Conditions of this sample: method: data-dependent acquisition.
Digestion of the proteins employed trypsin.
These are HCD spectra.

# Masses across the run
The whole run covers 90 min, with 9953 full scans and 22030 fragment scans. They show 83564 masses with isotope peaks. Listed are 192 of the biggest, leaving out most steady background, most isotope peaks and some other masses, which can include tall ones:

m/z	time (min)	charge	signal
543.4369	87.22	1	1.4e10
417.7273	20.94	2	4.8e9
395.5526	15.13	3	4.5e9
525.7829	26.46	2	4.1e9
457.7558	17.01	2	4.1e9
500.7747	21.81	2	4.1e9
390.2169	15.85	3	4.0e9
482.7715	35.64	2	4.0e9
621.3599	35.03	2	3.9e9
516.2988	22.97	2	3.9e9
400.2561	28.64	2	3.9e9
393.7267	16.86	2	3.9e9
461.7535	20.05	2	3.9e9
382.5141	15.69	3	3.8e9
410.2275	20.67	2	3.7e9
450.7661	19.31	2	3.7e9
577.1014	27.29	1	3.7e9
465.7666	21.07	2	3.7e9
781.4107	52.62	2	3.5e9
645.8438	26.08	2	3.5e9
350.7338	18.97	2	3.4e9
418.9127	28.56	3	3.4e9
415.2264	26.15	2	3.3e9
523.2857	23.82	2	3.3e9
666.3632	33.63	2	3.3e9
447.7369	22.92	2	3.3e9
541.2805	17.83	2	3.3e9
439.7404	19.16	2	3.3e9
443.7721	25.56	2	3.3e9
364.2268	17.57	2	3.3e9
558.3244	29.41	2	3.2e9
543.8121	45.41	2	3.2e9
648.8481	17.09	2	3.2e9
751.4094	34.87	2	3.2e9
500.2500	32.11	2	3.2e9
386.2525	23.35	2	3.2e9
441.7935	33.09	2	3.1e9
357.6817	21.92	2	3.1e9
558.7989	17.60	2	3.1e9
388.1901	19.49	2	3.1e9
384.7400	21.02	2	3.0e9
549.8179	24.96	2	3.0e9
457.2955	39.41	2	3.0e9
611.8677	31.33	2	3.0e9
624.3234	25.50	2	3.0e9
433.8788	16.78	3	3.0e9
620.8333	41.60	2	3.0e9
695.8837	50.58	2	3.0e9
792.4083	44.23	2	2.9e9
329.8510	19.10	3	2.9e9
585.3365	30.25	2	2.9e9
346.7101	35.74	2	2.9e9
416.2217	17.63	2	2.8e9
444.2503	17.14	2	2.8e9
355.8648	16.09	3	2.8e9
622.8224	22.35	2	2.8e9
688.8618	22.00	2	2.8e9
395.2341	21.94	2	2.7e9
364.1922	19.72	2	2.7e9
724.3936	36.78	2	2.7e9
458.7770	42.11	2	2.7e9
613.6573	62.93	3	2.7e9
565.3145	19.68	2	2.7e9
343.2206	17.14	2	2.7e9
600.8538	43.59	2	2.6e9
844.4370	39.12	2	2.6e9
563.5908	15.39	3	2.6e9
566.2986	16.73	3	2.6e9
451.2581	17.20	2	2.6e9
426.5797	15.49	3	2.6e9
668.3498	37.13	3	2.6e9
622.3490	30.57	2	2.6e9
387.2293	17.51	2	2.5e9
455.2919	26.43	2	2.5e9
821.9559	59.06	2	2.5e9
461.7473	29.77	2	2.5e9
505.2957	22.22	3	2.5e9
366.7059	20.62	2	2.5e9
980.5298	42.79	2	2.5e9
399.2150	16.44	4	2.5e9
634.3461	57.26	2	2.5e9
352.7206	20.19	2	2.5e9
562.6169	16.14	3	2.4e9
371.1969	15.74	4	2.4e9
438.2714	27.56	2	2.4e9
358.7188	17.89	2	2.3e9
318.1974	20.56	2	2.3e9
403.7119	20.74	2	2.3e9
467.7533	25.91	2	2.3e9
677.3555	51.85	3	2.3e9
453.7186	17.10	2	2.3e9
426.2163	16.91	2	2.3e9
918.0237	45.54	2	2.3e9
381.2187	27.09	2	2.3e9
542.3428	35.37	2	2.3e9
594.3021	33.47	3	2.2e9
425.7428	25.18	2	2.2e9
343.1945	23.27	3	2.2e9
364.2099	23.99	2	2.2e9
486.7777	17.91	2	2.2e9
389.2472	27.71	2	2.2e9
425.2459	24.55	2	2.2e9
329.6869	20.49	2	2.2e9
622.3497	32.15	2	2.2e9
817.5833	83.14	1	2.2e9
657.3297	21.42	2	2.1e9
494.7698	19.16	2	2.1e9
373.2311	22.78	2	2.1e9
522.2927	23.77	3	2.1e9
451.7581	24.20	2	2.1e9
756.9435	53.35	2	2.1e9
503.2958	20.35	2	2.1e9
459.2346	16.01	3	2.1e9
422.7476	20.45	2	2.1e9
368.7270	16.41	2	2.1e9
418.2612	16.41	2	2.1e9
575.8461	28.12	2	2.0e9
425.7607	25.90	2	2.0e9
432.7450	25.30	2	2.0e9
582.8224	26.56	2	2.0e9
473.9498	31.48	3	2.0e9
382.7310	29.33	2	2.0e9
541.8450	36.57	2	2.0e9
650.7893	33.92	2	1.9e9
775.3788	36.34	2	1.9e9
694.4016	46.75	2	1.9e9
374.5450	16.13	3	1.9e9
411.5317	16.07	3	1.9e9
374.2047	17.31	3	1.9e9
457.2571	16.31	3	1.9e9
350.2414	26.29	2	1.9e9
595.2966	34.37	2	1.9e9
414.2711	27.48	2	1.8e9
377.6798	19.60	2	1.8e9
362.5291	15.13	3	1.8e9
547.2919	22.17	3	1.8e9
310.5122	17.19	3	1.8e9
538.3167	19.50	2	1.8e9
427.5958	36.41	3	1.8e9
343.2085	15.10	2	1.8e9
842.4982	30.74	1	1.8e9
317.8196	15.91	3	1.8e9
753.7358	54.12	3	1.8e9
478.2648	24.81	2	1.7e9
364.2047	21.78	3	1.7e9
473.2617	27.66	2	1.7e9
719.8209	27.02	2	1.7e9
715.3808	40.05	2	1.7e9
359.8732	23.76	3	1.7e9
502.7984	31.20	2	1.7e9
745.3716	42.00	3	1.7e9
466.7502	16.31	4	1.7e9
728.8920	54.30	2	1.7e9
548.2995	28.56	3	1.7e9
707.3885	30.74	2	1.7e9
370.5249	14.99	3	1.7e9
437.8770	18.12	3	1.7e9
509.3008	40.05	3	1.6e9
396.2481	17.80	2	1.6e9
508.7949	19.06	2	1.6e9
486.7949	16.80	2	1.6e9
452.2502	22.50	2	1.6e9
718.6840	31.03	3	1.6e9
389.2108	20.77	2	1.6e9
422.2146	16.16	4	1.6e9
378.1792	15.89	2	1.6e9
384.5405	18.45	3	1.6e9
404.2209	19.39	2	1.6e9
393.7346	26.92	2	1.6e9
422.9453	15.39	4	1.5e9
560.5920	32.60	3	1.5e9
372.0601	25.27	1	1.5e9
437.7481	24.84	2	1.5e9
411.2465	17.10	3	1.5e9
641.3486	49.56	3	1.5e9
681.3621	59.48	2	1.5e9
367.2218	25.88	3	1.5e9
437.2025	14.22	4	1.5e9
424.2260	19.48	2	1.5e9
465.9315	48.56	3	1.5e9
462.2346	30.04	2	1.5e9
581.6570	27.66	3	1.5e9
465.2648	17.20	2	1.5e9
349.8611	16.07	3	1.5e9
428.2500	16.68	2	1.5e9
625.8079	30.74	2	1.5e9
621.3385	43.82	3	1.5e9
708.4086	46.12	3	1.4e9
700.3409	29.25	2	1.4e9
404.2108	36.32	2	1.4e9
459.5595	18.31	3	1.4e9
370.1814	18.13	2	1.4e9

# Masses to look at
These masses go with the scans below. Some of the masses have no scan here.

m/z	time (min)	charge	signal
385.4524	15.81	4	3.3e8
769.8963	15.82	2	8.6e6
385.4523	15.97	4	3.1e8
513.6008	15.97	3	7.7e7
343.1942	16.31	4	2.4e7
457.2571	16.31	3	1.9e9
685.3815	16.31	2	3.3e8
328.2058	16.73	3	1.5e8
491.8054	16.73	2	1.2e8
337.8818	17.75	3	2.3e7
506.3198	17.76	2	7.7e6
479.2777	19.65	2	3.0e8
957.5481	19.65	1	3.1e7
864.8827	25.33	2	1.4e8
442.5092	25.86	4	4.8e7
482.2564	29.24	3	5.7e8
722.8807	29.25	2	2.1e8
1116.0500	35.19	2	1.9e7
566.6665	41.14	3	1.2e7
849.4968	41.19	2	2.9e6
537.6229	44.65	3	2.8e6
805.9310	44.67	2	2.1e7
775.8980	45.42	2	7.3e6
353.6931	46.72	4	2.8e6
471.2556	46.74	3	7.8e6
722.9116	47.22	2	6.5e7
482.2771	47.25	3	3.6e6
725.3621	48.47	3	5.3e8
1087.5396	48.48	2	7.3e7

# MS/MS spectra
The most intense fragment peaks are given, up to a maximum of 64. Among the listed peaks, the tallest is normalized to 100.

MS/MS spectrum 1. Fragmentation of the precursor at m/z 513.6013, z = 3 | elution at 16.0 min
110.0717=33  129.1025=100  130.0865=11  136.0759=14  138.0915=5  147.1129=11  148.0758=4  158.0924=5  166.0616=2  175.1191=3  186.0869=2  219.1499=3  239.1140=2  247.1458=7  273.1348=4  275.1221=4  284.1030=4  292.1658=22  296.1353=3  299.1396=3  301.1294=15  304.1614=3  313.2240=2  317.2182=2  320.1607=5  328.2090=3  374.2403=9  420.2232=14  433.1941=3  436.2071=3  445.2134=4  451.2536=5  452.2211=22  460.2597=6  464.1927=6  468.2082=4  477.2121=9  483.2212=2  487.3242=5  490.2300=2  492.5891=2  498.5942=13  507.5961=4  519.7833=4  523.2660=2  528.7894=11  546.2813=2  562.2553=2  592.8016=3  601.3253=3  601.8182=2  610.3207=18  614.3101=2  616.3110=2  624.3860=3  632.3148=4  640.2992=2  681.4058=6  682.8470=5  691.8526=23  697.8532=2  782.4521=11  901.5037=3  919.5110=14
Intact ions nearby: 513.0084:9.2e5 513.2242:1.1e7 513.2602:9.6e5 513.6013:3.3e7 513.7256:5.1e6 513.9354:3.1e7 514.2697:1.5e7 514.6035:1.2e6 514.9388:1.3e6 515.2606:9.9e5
Fragment assignments: y1 147.1129, y3 317.2182, y4 374.2403, y5 487.3242, y6 624.3860, y7 681.4058, y8 782.4521, y9 919.5110, y9++ 460.2597, y10++ 528.7894, y11++ 610.3207, y12++ 691.8526, b2 320.1607, b3 483.2212, b11++ 640.2992, y1-NH3 130.0865, y9-H2O 901.5037, y9-H2O++ 451.2536, y10-H2O++ 519.7833, y12-H2O++ 682.8470, a1 129.1025, a2 292.1658, parent-H2O+++ 507.5961, internal HT 239.1140, internal YH-CO 273.1348, internal HTG 296.1353, internal YH 301.1294, internal HHTG 433.1941, internal YYH 464.1927, immonium H 110.0717, immonium Y 136.0759
Proposed peptides: {"[+57.0215]-VYYHHTGHIGGIK": "probable"}

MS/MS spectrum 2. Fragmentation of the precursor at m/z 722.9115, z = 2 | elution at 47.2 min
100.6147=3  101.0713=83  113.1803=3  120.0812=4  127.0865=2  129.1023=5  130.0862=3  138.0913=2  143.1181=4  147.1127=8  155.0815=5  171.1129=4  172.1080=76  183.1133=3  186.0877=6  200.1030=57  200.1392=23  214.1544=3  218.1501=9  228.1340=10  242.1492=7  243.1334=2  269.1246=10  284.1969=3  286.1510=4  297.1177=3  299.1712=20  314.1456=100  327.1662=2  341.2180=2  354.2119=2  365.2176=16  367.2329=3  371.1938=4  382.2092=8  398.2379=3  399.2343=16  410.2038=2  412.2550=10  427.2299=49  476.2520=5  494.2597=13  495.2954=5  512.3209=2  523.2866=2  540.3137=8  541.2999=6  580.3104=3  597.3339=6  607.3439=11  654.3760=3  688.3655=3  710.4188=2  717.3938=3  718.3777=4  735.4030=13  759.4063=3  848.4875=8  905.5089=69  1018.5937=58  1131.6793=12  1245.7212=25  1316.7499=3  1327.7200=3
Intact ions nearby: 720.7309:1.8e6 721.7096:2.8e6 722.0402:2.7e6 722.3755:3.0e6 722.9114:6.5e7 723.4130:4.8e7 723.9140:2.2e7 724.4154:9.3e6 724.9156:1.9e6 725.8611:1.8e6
Fragment assignments: y1 147.1127, y2 218.1501, y3 365.2176, y4 494.2597, y5 607.3439, y6 735.4030, y7 848.4875, y8 905.5089, y9 1018.5937, y10 1131.6793, y11 1245.7212, y12 1316.7499, b2 200.1030, b3 314.1456, b4 427.2299, b5 540.3137, b6 597.3339, b7 710.4188, y1-H2O 129.1023, y1-NH3 130.0862, y2-H2O 200.1392, y4-H2O 476.2520, y6-H2O 717.3938, y6-NH3 718.3777, b3-NH3 297.1177, b4-NH3 410.2038, b5-NH3 523.2866, b6-NH3 580.3104, a1 101.0713, a2 172.1080, a3 286.1510, a4 399.2343, a5 512.3209, internal IG-CO 143.1181, internal IG 171.1129, internal AN 186.0877, internal IQ-CO 214.1544, internal NI 228.1340, internal IQ 242.1492, internal IE 243.1334, internal IIG 284.1969, internal ANI 299.1712, internal NII 341.2180, internal QIE 371.1938, internal NIIG 398.2379, internal ANII 412.2550, immonium F 120.0812
Proposed peptides: {"[+57.0215]-AANIIGIQIEFAK": "likely"}

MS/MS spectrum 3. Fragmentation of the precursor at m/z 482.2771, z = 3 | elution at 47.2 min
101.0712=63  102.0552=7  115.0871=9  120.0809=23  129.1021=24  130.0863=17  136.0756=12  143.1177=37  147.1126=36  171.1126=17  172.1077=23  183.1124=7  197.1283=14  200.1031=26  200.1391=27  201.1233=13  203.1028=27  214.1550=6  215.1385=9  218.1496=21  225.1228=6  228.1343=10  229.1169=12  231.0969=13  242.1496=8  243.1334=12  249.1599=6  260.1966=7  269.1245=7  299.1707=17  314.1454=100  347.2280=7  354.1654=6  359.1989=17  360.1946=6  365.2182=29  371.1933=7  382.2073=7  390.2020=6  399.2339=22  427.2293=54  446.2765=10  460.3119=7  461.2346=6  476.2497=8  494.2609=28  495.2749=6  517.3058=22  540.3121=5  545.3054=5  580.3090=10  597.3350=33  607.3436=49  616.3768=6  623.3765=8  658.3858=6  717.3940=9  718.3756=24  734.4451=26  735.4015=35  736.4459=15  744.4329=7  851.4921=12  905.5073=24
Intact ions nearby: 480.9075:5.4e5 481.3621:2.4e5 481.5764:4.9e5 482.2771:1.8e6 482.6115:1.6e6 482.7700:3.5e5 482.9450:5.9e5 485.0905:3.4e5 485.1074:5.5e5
Fragment assignments: y1 147.1126, y2 218.1496, y3 365.2182, y3++ 183.1124, y4 494.2609, y5 607.3436, y6 735.4015, y8 905.5073, b2 200.1031, b3 314.1454, b4 427.2293, b5 540.3121, b6 597.3350, y1-H2O 129.1021, y1-NH3 130.0863, y2-H2O 200.1391, y2-NH3 201.1233, y4-H2O 476.2497, y6-H2O 717.3940, y6-NH3 718.3756, y6-H2O++ 359.1989, b6-NH3 580.3090, a1 101.0712, a2 172.1077, a4 399.2339, internal IG-CO 143.1177, internal IG 171.1126, internal IQ-CO 214.1550, internal IE-CO 215.1385, internal IE-H2O 225.1228, internal NI 228.1343, internal IQ 242.1496, internal IE 243.1334, internal ANI 299.1707, internal QIE 371.1933, internal IEF 390.2020, immonium E 102.0552, immonium F 120.0809
Proposed peptides: {"[+57.0215]-AANIIGIQIEFAK": "likely"}

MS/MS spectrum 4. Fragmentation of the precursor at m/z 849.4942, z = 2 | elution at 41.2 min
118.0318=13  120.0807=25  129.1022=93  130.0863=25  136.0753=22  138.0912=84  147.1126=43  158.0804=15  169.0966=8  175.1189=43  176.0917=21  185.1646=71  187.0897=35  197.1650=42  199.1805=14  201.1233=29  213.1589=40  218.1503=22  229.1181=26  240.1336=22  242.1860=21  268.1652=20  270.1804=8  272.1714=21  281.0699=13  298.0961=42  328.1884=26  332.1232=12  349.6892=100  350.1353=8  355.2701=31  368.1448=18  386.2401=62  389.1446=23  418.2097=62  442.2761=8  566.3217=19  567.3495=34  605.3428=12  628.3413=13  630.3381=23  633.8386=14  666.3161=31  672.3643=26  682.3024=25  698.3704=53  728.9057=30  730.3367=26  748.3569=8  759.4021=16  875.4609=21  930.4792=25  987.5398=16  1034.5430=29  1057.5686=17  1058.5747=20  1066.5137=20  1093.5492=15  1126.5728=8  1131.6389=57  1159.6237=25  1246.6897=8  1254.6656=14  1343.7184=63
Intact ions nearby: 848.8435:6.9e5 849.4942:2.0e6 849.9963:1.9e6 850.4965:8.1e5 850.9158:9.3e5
Fragment assignments: y1 147.1126, y2 218.1503, y10 1131.6389, y10++ 566.3217, y12 1343.7184, y12++ 672.3643, y13++ 728.9057, b2 242.1860, b3 355.2701, b5 567.3495, b11 1254.6656, y1-H2O 129.1022, y1-NH3 130.0863, y2-NH3 201.1233, immonium F 120.0807
Proposed peptides: {"KILPDPK[+42.0106]FGSELLAK": "probable"}

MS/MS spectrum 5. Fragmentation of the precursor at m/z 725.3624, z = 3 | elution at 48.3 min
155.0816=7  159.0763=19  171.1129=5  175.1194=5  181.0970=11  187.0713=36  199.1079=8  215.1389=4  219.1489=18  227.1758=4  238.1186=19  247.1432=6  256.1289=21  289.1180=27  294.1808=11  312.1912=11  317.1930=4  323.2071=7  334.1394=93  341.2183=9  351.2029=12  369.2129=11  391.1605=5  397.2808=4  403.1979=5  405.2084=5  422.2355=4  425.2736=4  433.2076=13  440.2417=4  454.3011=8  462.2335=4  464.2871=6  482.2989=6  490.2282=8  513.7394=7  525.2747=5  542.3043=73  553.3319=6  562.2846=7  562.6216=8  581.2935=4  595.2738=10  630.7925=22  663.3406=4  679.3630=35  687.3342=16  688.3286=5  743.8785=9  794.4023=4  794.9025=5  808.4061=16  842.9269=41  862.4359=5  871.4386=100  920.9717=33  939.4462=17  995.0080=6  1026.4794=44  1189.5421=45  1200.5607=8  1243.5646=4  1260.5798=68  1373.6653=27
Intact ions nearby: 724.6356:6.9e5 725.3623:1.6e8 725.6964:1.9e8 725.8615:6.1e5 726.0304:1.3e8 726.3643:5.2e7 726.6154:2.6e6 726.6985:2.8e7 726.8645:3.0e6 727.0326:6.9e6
Fragment assignments: y1 175.1194, y3 317.1930, y6 542.3043, y7 679.3630, y8 808.4061, y9 939.4462, y10 1026.4794, y10++ 513.7394, y11 1189.5421, y11++ 595.2738, y12 1260.5798, y12++ 630.7925, y13 1373.6653, y13++ 687.3342, y14++ 743.8785, y15++ 794.4023, y16++ 842.9269, y17++ 871.4386, y18++ 920.9717, y19+++ 663.3406, b2 187.0713, b3 334.1394, b4 433.2076, b5 490.2282, b7 688.3286, y6-NH3 525.2747, y17-H2O++ 862.4359, a2 159.0763, a5 462.2335, internal GP 155.0816, internal PT-CO 171.1129, internal PT-H2O 181.0970, internal PT 199.1079, internal TL 215.1389, internal FV-CO 219.1489, internal LI 227.1758, internal GPT-H2O 238.1186, internal FV 247.1432, internal GPT 256.1289, internal PTL-H2O 294.1808, internal PTL 312.1912, internal GPTL 369.2129, internal PTLI 425.2736, y15++ iso1 794.9025
Proposed peptides: {"DAFVGPTLIAYSMEHPGAAAR": "confident"}

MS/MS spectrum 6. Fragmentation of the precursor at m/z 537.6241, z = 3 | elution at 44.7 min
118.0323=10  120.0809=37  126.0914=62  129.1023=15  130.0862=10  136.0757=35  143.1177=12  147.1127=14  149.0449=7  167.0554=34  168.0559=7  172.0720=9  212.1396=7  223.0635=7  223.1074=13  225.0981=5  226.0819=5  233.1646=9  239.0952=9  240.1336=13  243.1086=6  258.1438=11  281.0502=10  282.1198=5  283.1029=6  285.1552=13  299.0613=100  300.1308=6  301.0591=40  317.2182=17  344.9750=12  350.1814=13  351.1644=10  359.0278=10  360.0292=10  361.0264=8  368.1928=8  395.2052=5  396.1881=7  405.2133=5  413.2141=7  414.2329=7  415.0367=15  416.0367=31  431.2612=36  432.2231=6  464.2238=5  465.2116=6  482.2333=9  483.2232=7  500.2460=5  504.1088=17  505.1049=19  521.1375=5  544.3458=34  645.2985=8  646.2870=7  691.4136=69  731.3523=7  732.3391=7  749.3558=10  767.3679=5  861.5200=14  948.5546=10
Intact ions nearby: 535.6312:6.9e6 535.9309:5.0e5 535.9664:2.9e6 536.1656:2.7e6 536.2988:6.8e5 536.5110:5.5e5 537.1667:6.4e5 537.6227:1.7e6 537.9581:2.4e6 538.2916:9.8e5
Fragment assignments: y1 147.1127, y3 317.2182, y4 431.2612, y5 544.3458, y6 691.4136, y7 861.5200, y8 948.5546, b2 243.1086, b3 300.1308, b4 413.2141, b5 500.2460, y1-H2O 129.1023, y1-NH3 130.0862, y4-NH3 414.2329, b2-H2O 225.0981, b2-NH3 226.0819, b3-H2O 282.1198, b3-NH3 283.1029, b4-H2O 395.2052, b4-NH3 396.1881, b5-H2O 482.2333, b5-NH3 483.2232, b6-H2O 645.2985, b6-NH3 646.2870, internal GIS-H2O 240.1336, internal GIS 258.1438, internal NGI 285.1552, internal SK[+42.0106]F 405.2133, internal FING 432.2231, immonium F 120.0809, immonium K(ac)-NH3 126.0914, immonium Y 136.0757, immonium K(ac) 143.1177
Proposed peptides: {"QNGISYSK[+42.0106]FINGLK": "probable"}

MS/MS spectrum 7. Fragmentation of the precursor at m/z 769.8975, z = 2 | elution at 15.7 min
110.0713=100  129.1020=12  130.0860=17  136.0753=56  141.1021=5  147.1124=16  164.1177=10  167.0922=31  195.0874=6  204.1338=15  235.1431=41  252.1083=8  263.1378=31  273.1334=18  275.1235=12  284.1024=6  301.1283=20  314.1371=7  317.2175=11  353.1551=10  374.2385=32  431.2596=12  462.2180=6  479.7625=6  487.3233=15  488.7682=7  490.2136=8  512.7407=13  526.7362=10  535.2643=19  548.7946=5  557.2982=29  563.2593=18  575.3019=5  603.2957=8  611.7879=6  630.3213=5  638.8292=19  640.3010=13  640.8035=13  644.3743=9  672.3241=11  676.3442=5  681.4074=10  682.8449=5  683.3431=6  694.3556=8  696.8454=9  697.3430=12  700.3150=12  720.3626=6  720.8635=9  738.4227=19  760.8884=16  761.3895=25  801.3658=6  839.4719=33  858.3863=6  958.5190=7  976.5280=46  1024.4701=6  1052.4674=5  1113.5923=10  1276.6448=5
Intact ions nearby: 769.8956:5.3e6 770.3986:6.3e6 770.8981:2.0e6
The same neutral mass as scan 1, in a different charge state and at about the same time. A modification may sit on another residue here, which would move the fragments between the two sites. Shared peaks include scan 1's b11++, y1, y3, y4 and y5.
Fragment assignments: y1 147.1124, y3 317.2175, y4 374.2385, y5 487.3233, y6 681.4074, y7 738.4227, y8 839.4719, y9 976.5280, y9++ 488.7682, y10 1113.5923, y10++ 557.2982, y11 1276.6448, y11++ 638.8292, y12++ 720.3626, b2 263.1378, b4 563.2593, b5 700.3150, b6 801.3658, b7 858.3863, b8 1052.4674, b8++ 526.7362, b10++ 611.7879, b11++ 640.3010, b12++ 696.8454, y1-H2O 129.1020, y1-NH3 130.0860, y9-H2O 958.5190, y9-H2O++ 479.7625, y11-NH3++ 630.3213, a2 235.1431, a4 535.2643, a5 672.3241, a8 1024.4701, parent-H2O++ 760.8884, internal GH[+57.0215] 252.1083, internal YH-CO 273.1334, internal HH 275.1235, internal YH 301.1283, internal TGH[+57.0215] 353.1551, internal HTGH[+57.0215] 490.2136, immonium H 110.0713, immonium Y 136.0753, b11++ iso1 640.8035, b12++ iso1 697.3430, y12++ iso1 720.8635, parent-H2O++ iso1 761.3895
Proposed peptides: {"VYYHHTGH[+57.0215]IGGIK": "probable"}

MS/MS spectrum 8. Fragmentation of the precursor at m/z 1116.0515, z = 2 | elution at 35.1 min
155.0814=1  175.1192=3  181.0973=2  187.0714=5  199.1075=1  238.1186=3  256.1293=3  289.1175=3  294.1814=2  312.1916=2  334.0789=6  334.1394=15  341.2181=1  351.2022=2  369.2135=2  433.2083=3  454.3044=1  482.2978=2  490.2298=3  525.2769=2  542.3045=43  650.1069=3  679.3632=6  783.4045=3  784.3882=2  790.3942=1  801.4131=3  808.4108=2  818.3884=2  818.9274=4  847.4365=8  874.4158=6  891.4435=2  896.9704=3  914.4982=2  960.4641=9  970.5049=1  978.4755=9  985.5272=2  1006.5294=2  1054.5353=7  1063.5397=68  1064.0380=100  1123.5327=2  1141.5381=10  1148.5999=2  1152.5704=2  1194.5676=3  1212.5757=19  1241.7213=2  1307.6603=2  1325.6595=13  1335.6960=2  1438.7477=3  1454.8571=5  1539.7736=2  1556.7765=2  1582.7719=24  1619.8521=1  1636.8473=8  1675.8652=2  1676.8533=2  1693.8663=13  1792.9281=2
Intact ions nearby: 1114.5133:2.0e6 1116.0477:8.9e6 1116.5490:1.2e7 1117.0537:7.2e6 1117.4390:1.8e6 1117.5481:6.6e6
Fragment assignments: no ion series assigned
Proposed peptides: unidentified

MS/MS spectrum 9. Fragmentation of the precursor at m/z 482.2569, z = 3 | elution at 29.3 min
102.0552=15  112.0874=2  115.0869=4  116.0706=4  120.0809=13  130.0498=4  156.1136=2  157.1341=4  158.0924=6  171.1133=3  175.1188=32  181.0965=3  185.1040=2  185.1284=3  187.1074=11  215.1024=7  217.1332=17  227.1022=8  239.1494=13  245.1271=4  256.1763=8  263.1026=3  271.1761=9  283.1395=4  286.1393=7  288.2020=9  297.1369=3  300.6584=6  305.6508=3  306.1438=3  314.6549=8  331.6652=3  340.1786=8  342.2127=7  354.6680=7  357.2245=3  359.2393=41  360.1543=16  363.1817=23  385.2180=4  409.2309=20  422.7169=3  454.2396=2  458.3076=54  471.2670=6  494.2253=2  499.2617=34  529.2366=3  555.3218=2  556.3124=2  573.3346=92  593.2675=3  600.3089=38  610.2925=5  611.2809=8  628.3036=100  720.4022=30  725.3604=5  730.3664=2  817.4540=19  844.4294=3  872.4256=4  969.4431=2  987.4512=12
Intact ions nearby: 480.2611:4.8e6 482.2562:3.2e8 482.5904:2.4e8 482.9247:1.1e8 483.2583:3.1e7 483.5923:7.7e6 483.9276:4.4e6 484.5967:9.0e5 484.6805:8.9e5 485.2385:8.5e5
Fragment assignments: y1 175.1188, y2 288.2020, y3 359.2393, y4 458.3076, y5 573.3346, y6 720.4022, y7 817.4540, y7++ 409.2309, b2 256.1763, b3 385.2180, b4 499.2617, b5 628.3036, b5++ 314.6549, b6 725.3604, b6++ 363.1817, b7 872.4256, b8 987.4512, b8++ 494.2253, y1-NH3 158.0924, y2-NH3 271.1761, y3-NH3 342.2127, y5-H2O 555.3218, y5-NH3 556.3124, b2-NH3 239.1494, b2-NH3++ 120.0809, b5-H2O 610.2925, b5-NH3 611.2809, b5-H2O++ 305.6508, b5-NH3++ 306.1438, b6-NH3++ 354.6680, b8-H2O 969.4431, a3 357.2245, a4 471.2670, a5 600.3089, a7 844.4294, internal AL-CO 157.1341, internal VA 171.1133, internal AL 185.1284, internal DV-CO 187.1074, internal DV 215.1024, internal PF-CO 217.1332, internal EP 227.1022, internal PF 245.1271, internal FD 263.1026, internal DVA 286.1393, internal PFD 360.1543, internal RENE 529.2366, immonium E 102.0552, immonium R-NH3 112.0874
Proposed peptides: {"VRENEPFDVALR": "confident"}

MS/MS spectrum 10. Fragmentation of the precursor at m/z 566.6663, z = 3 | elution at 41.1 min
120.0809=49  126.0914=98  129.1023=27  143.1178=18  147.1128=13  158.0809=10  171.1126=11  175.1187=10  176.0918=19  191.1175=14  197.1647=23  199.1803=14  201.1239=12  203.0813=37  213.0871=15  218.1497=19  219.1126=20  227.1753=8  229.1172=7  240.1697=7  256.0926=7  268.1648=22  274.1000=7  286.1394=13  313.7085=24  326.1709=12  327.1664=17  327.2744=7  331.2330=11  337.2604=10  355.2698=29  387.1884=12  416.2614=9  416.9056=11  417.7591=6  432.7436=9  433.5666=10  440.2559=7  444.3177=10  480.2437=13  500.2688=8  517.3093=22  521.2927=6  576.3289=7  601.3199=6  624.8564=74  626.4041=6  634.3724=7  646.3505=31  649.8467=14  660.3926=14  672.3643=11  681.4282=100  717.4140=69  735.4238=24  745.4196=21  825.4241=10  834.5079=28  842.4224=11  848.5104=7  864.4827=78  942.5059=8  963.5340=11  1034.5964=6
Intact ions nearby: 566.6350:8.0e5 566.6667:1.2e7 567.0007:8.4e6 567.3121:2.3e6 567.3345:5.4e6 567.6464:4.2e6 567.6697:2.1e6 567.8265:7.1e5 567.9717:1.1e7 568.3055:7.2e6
The same neutral mass as scan 4, in a different charge state and at about the same time. The peaks in common include that scan's b3, y1, y2 and y12++.
Fragment assignments: y1 147.1128, y2 218.1497, y3 331.2330, y4 444.3177, y6 660.3926, y7 717.4140, y8 864.4827, y8++ 432.7436, y9 1034.5964, y12++ 672.3643, b3 355.2698, b7 834.5079, b7++ 417.7591, y1-H2O 129.1023, y2-NH3 201.1239, b3-H2O 337.2604, a3 327.2744, internal LPD 326.1709, internal GSEL 387.1884, internal PDPK[+42.0106] 480.2437, immonium F 120.0809, immonium K(ac)-NH3 126.0914, immonium K(ac) 143.1178
Proposed peptides: {"KILPDPK[+42.0106]FGSELLAK": "probable"}

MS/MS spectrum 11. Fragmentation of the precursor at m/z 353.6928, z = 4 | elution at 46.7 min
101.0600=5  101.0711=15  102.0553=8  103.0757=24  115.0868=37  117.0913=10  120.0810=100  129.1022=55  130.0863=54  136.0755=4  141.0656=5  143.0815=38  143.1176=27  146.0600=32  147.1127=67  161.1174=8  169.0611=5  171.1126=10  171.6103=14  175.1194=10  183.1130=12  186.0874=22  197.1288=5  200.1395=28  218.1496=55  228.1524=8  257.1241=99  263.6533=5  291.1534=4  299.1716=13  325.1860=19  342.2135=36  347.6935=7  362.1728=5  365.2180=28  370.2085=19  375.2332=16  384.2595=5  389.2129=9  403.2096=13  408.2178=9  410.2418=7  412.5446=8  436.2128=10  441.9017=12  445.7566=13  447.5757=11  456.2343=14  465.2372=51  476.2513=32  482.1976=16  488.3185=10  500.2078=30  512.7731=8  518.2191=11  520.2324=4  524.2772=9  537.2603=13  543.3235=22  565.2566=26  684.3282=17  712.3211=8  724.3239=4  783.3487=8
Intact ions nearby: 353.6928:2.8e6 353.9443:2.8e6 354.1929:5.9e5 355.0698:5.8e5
Fragment assignments: y1 147.1127, y2 218.1496, y3 365.2180, y3++ 183.1130, y4 518.2191, y8++ 465.2372, b2 143.0815, b3 257.1241, b4 370.2085, y1-H2O 129.1022, y1-NH3 130.0863, y2-H2O 200.1395, y4-H2O 500.2078, y8-H2O++ 456.2343, y9-H2O++ 512.7731, a2 115.0868, a4 342.2135, internal IG-CO 143.1176, internal IG 171.1126, internal AN 186.0874, internal ANI 299.1716, immonium Q 101.0711, immonium F 120.0810
Proposed peptides: {"AANIIGIQIEFAK plus an aluminium ion in place of three protons (+23.958 Da), site not determined": "probable"}

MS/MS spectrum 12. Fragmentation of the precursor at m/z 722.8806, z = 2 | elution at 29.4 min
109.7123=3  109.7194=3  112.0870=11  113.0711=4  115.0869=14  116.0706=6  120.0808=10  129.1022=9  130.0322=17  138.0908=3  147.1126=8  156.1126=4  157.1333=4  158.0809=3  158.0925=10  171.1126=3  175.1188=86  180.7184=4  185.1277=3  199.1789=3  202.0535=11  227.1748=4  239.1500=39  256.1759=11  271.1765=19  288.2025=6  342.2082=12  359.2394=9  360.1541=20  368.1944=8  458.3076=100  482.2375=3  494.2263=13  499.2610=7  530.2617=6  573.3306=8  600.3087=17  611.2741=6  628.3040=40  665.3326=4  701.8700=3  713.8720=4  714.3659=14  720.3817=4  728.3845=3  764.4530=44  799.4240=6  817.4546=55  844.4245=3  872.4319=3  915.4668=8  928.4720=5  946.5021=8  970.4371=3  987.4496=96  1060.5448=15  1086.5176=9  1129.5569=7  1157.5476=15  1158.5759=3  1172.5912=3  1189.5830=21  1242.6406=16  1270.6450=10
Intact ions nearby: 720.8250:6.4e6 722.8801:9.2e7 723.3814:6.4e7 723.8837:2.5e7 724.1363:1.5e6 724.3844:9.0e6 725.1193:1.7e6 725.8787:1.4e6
Same neutral mass as scan 9, in a different charge state and at about the same time. Shared peaks include that scan's b8, b8++, y1, y2, y3, y4, y5 and y7.
Fragment assignments: y1 175.1188, y2 288.2025, y3 359.2394, y4 458.3076, y5 573.3306, y7 817.4546, y8 946.5021, y9 1060.5448, y10 1189.5830, b2 256.1759, b4 499.2610, b5 628.3040, b7 872.4319, b8 987.4496, b8++ 494.2263, b9 1086.5176, b10 1157.5476, b11 1270.6450, y1-NH3 158.0925, y2-NH3 271.1765, b2-NH3 239.1500, b3-NH3 368.1944, b4-NH3 482.2375, b5-NH3 611.2741, a5 600.3087, a7 844.4245, a10 1129.5569, a11 1242.6406, parent-H2O++ 713.8720, parent-NH3++ 714.3659, internal AL-CO 157.1333, internal VA 171.1126, internal AL 185.1277, internal PFD 360.1541, internal PFDVA 530.2617, immonium R-NH3 112.0870, immonium F 120.0808
Proposed peptides: {"VRENEPFDVALR": "confident"}

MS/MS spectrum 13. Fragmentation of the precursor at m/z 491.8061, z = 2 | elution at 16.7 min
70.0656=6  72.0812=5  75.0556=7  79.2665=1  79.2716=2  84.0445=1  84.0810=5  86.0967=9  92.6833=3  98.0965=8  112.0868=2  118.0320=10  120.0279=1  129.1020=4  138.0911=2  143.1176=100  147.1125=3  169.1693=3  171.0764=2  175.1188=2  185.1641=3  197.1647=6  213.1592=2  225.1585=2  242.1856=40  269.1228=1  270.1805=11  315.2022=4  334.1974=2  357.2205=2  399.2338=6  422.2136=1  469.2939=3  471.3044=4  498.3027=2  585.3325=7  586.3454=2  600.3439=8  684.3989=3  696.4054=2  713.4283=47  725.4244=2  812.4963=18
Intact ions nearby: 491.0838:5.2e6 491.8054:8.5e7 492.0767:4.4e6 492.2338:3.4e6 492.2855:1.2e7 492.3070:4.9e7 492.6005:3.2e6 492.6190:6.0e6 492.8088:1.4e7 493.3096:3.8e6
Fragment assignments: y1 147.1125, y3 315.2022, y4 471.3044, y5 600.3439, y6 713.4283, y6++ 357.2205, y7 812.4963, b2 270.1805, y1-H2O 129.1020, y6-NH3 696.4054, a1 143.1176, a2 242.1856, internal VI-CO 185.1641, internal VI 213.1592, internal IER 399.2338, internal VIER 498.3027, immonium P 70.0656, immonium V 72.0812, immonium E-H2O 84.0445, immonium K-NH3 84.0810, immonium L/I 86.0967, immonium R-NH3 112.0868
Proposed peptides: {"[+57.0215]-IVIERPAK": "probable"}

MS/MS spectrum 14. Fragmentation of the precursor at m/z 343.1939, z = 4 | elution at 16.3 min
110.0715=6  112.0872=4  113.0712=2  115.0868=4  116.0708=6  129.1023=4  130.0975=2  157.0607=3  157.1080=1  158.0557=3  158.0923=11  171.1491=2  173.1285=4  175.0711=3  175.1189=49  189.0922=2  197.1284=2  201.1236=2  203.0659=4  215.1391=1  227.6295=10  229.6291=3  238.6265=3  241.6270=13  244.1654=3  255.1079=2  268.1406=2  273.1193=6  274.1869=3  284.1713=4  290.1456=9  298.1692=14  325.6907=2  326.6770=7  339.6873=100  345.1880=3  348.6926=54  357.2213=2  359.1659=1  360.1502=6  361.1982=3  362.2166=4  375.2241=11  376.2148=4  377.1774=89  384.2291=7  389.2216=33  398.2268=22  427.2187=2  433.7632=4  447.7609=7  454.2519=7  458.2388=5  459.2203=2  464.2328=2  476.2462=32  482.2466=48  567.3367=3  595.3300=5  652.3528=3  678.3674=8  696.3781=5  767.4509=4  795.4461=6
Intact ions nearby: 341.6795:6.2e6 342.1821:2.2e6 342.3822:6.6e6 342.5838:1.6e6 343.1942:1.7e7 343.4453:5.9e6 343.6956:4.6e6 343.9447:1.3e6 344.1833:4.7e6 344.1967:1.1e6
Fragment assignments: y1 175.1189, y2 290.1456, y3 377.1774, y3++ 189.0922, y4 476.2462, y4++ 238.6265, b3 345.1880, b4 482.2466, b4++ 241.6270, b5 595.3300, b5++ 298.1692, b6 696.3781, b6++ 348.6926, b7 795.4461, b7++ 398.2268, b8++ 447.7609, y1-H2O 157.1080, y1-NH3 158.0923, y2-NH3 273.1193, y3-H2O 359.1659, y3-NH3 360.1502, y4-H2O 458.2388, y4-NH3 459.2203, b4-H2O 464.2328, b6-H2O 678.3674, b6-H2O++ 339.6873, b7-H2O++ 389.2216, a4 454.2519, a5 567.3367, a7 767.4509, internal TV-CO 173.1285, internal SD-CO 175.0711, internal IT-H2O 197.1284, internal TV 201.1236, internal SD 203.0659, internal IT 215.1391, immonium H 110.0715, immonium R-NH3 112.0872
Proposed peptides: {"RTSHITVVVSDR": "confident"}

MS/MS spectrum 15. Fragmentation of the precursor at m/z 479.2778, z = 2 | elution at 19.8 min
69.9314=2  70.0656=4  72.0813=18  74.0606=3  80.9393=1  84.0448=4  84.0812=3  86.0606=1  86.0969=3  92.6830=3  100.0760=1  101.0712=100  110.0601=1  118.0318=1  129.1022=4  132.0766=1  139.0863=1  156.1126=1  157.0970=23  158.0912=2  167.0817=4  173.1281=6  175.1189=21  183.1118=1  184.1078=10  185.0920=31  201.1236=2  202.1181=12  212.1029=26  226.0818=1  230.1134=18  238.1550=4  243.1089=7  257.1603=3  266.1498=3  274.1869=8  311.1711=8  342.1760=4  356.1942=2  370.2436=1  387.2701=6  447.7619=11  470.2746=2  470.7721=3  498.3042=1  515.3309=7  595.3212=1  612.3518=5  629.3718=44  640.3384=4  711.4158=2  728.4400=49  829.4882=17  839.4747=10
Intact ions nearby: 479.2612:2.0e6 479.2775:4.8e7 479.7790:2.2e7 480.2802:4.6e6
Fragment assignments: y1 175.1189, y2 274.1869, y3 387.2701, y4 515.3309, y5 629.3718, y6 728.4400, y7 829.4882, b2 230.1134, y1-NH3 158.0912, y2-NH3 257.1603, y3-NH3 370.2436, y4-NH3 498.3042, y5-NH3 612.3518, y6-NH3 711.4158, b2-H2O 212.1029, b3-H2O 311.1711, a1 101.0712, a2 202.1181, parent-H2O++ 470.2746, internal TV-CO 173.1281, internal TV-H2O 183.1118, internal TV 201.1236, internal NQ 243.1089, internal VNQ 342.1760, internal NQL 356.1942, immonium V 72.0813, immonium T 74.0606, immonium Q-NH3 84.0448, immonium L/I 86.0969, parent-H2O++ iso1 470.7721
Proposed peptides: {"[+57.0215]-ATVNQLVR": "probable"}

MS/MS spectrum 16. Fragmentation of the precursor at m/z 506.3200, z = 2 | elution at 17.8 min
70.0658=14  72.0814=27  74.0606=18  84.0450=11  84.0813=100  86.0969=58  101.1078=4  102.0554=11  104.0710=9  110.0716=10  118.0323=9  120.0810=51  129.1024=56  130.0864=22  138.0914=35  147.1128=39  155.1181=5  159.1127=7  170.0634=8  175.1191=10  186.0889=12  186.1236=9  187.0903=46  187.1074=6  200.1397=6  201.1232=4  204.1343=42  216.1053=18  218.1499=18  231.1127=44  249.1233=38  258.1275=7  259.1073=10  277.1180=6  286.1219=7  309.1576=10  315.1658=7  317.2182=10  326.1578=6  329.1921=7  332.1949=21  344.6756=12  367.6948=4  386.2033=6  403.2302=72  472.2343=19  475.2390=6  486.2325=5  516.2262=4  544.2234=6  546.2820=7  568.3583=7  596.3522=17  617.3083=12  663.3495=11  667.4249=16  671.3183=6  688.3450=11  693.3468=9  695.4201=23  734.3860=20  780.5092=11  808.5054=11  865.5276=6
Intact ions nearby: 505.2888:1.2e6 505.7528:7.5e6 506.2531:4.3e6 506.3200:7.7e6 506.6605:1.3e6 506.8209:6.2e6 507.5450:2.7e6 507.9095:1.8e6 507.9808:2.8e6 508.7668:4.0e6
Fragment assignments: y1 147.1128, y2 204.1343, y3 317.2182, b3 329.1921, b6 596.3522, b7 695.4201, b8 808.5054, b9 865.5276, y1-H2O 129.1024, y1-NH3 130.0864, y2-H2O 186.1236, y2-NH3 187.1074, a1 74.0606, a6 568.3583, a7 667.4249, a8 780.5092, immonium P 70.0658, immonium V 72.0814, immonium K-NH3 84.0813, immonium L/I 86.0969, immonium K 101.1078
Proposed peptides: {"TARPGIVIGK": "confident"}

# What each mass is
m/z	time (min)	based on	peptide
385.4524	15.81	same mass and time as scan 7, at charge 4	VYYHHTGH[+57.0215]IGGIK
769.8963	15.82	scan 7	VYYHHTGH[+57.0215]IGGIK
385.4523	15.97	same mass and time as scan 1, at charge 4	[+57.0215]-VYYHHTGHIGGIK
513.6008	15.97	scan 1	[+57.0215]-VYYHHTGHIGGIK
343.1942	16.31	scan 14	RTSHITVVVSDR
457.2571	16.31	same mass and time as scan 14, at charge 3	RTSHITVVVSDR
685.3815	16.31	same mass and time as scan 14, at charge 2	RTSHITVVVSDR
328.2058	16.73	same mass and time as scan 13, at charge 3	[+57.0215]-IVIERPAK
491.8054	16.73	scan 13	[+57.0215]-IVIERPAK
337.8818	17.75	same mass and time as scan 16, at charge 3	TARPGIVIGK
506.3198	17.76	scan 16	TARPGIVIGK
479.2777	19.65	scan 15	[+57.0215]-ATVNQLVR
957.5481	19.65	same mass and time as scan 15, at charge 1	[+57.0215]-ATVNQLVR
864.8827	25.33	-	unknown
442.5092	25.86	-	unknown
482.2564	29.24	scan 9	VRENEPFDVALR
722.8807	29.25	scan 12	VRENEPFDVALR
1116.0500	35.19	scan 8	unknown
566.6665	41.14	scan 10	KILPDPK[+42.0106]FGSELLAK
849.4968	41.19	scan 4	KILPDPK[+42.0106]FGSELLAK
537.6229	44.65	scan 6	QNGISYSK[+42.0106]FINGLK
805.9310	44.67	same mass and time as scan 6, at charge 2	QNGISYSK[+42.0106]FINGLK
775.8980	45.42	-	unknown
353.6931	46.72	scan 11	AANIIGIQIEFAK and an aluminium ion in place of three protons (+23.958 Da), position not fixed by the fragments
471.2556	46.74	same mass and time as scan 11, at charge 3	AANIIGIQIEFAK + an aluminium ion in place of three protons (+23.958 Da) (site open)
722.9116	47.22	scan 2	[+57.0215]-AANIIGIQIEFAK (uncertain)
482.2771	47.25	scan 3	[+57.0215]-AANIIGIQIEFAK (uncertain)
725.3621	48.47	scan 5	DAFVGPTLIAYSMEHPGAAAR
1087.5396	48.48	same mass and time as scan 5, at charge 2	DAFVGPTLIAYSMEHPGAAAR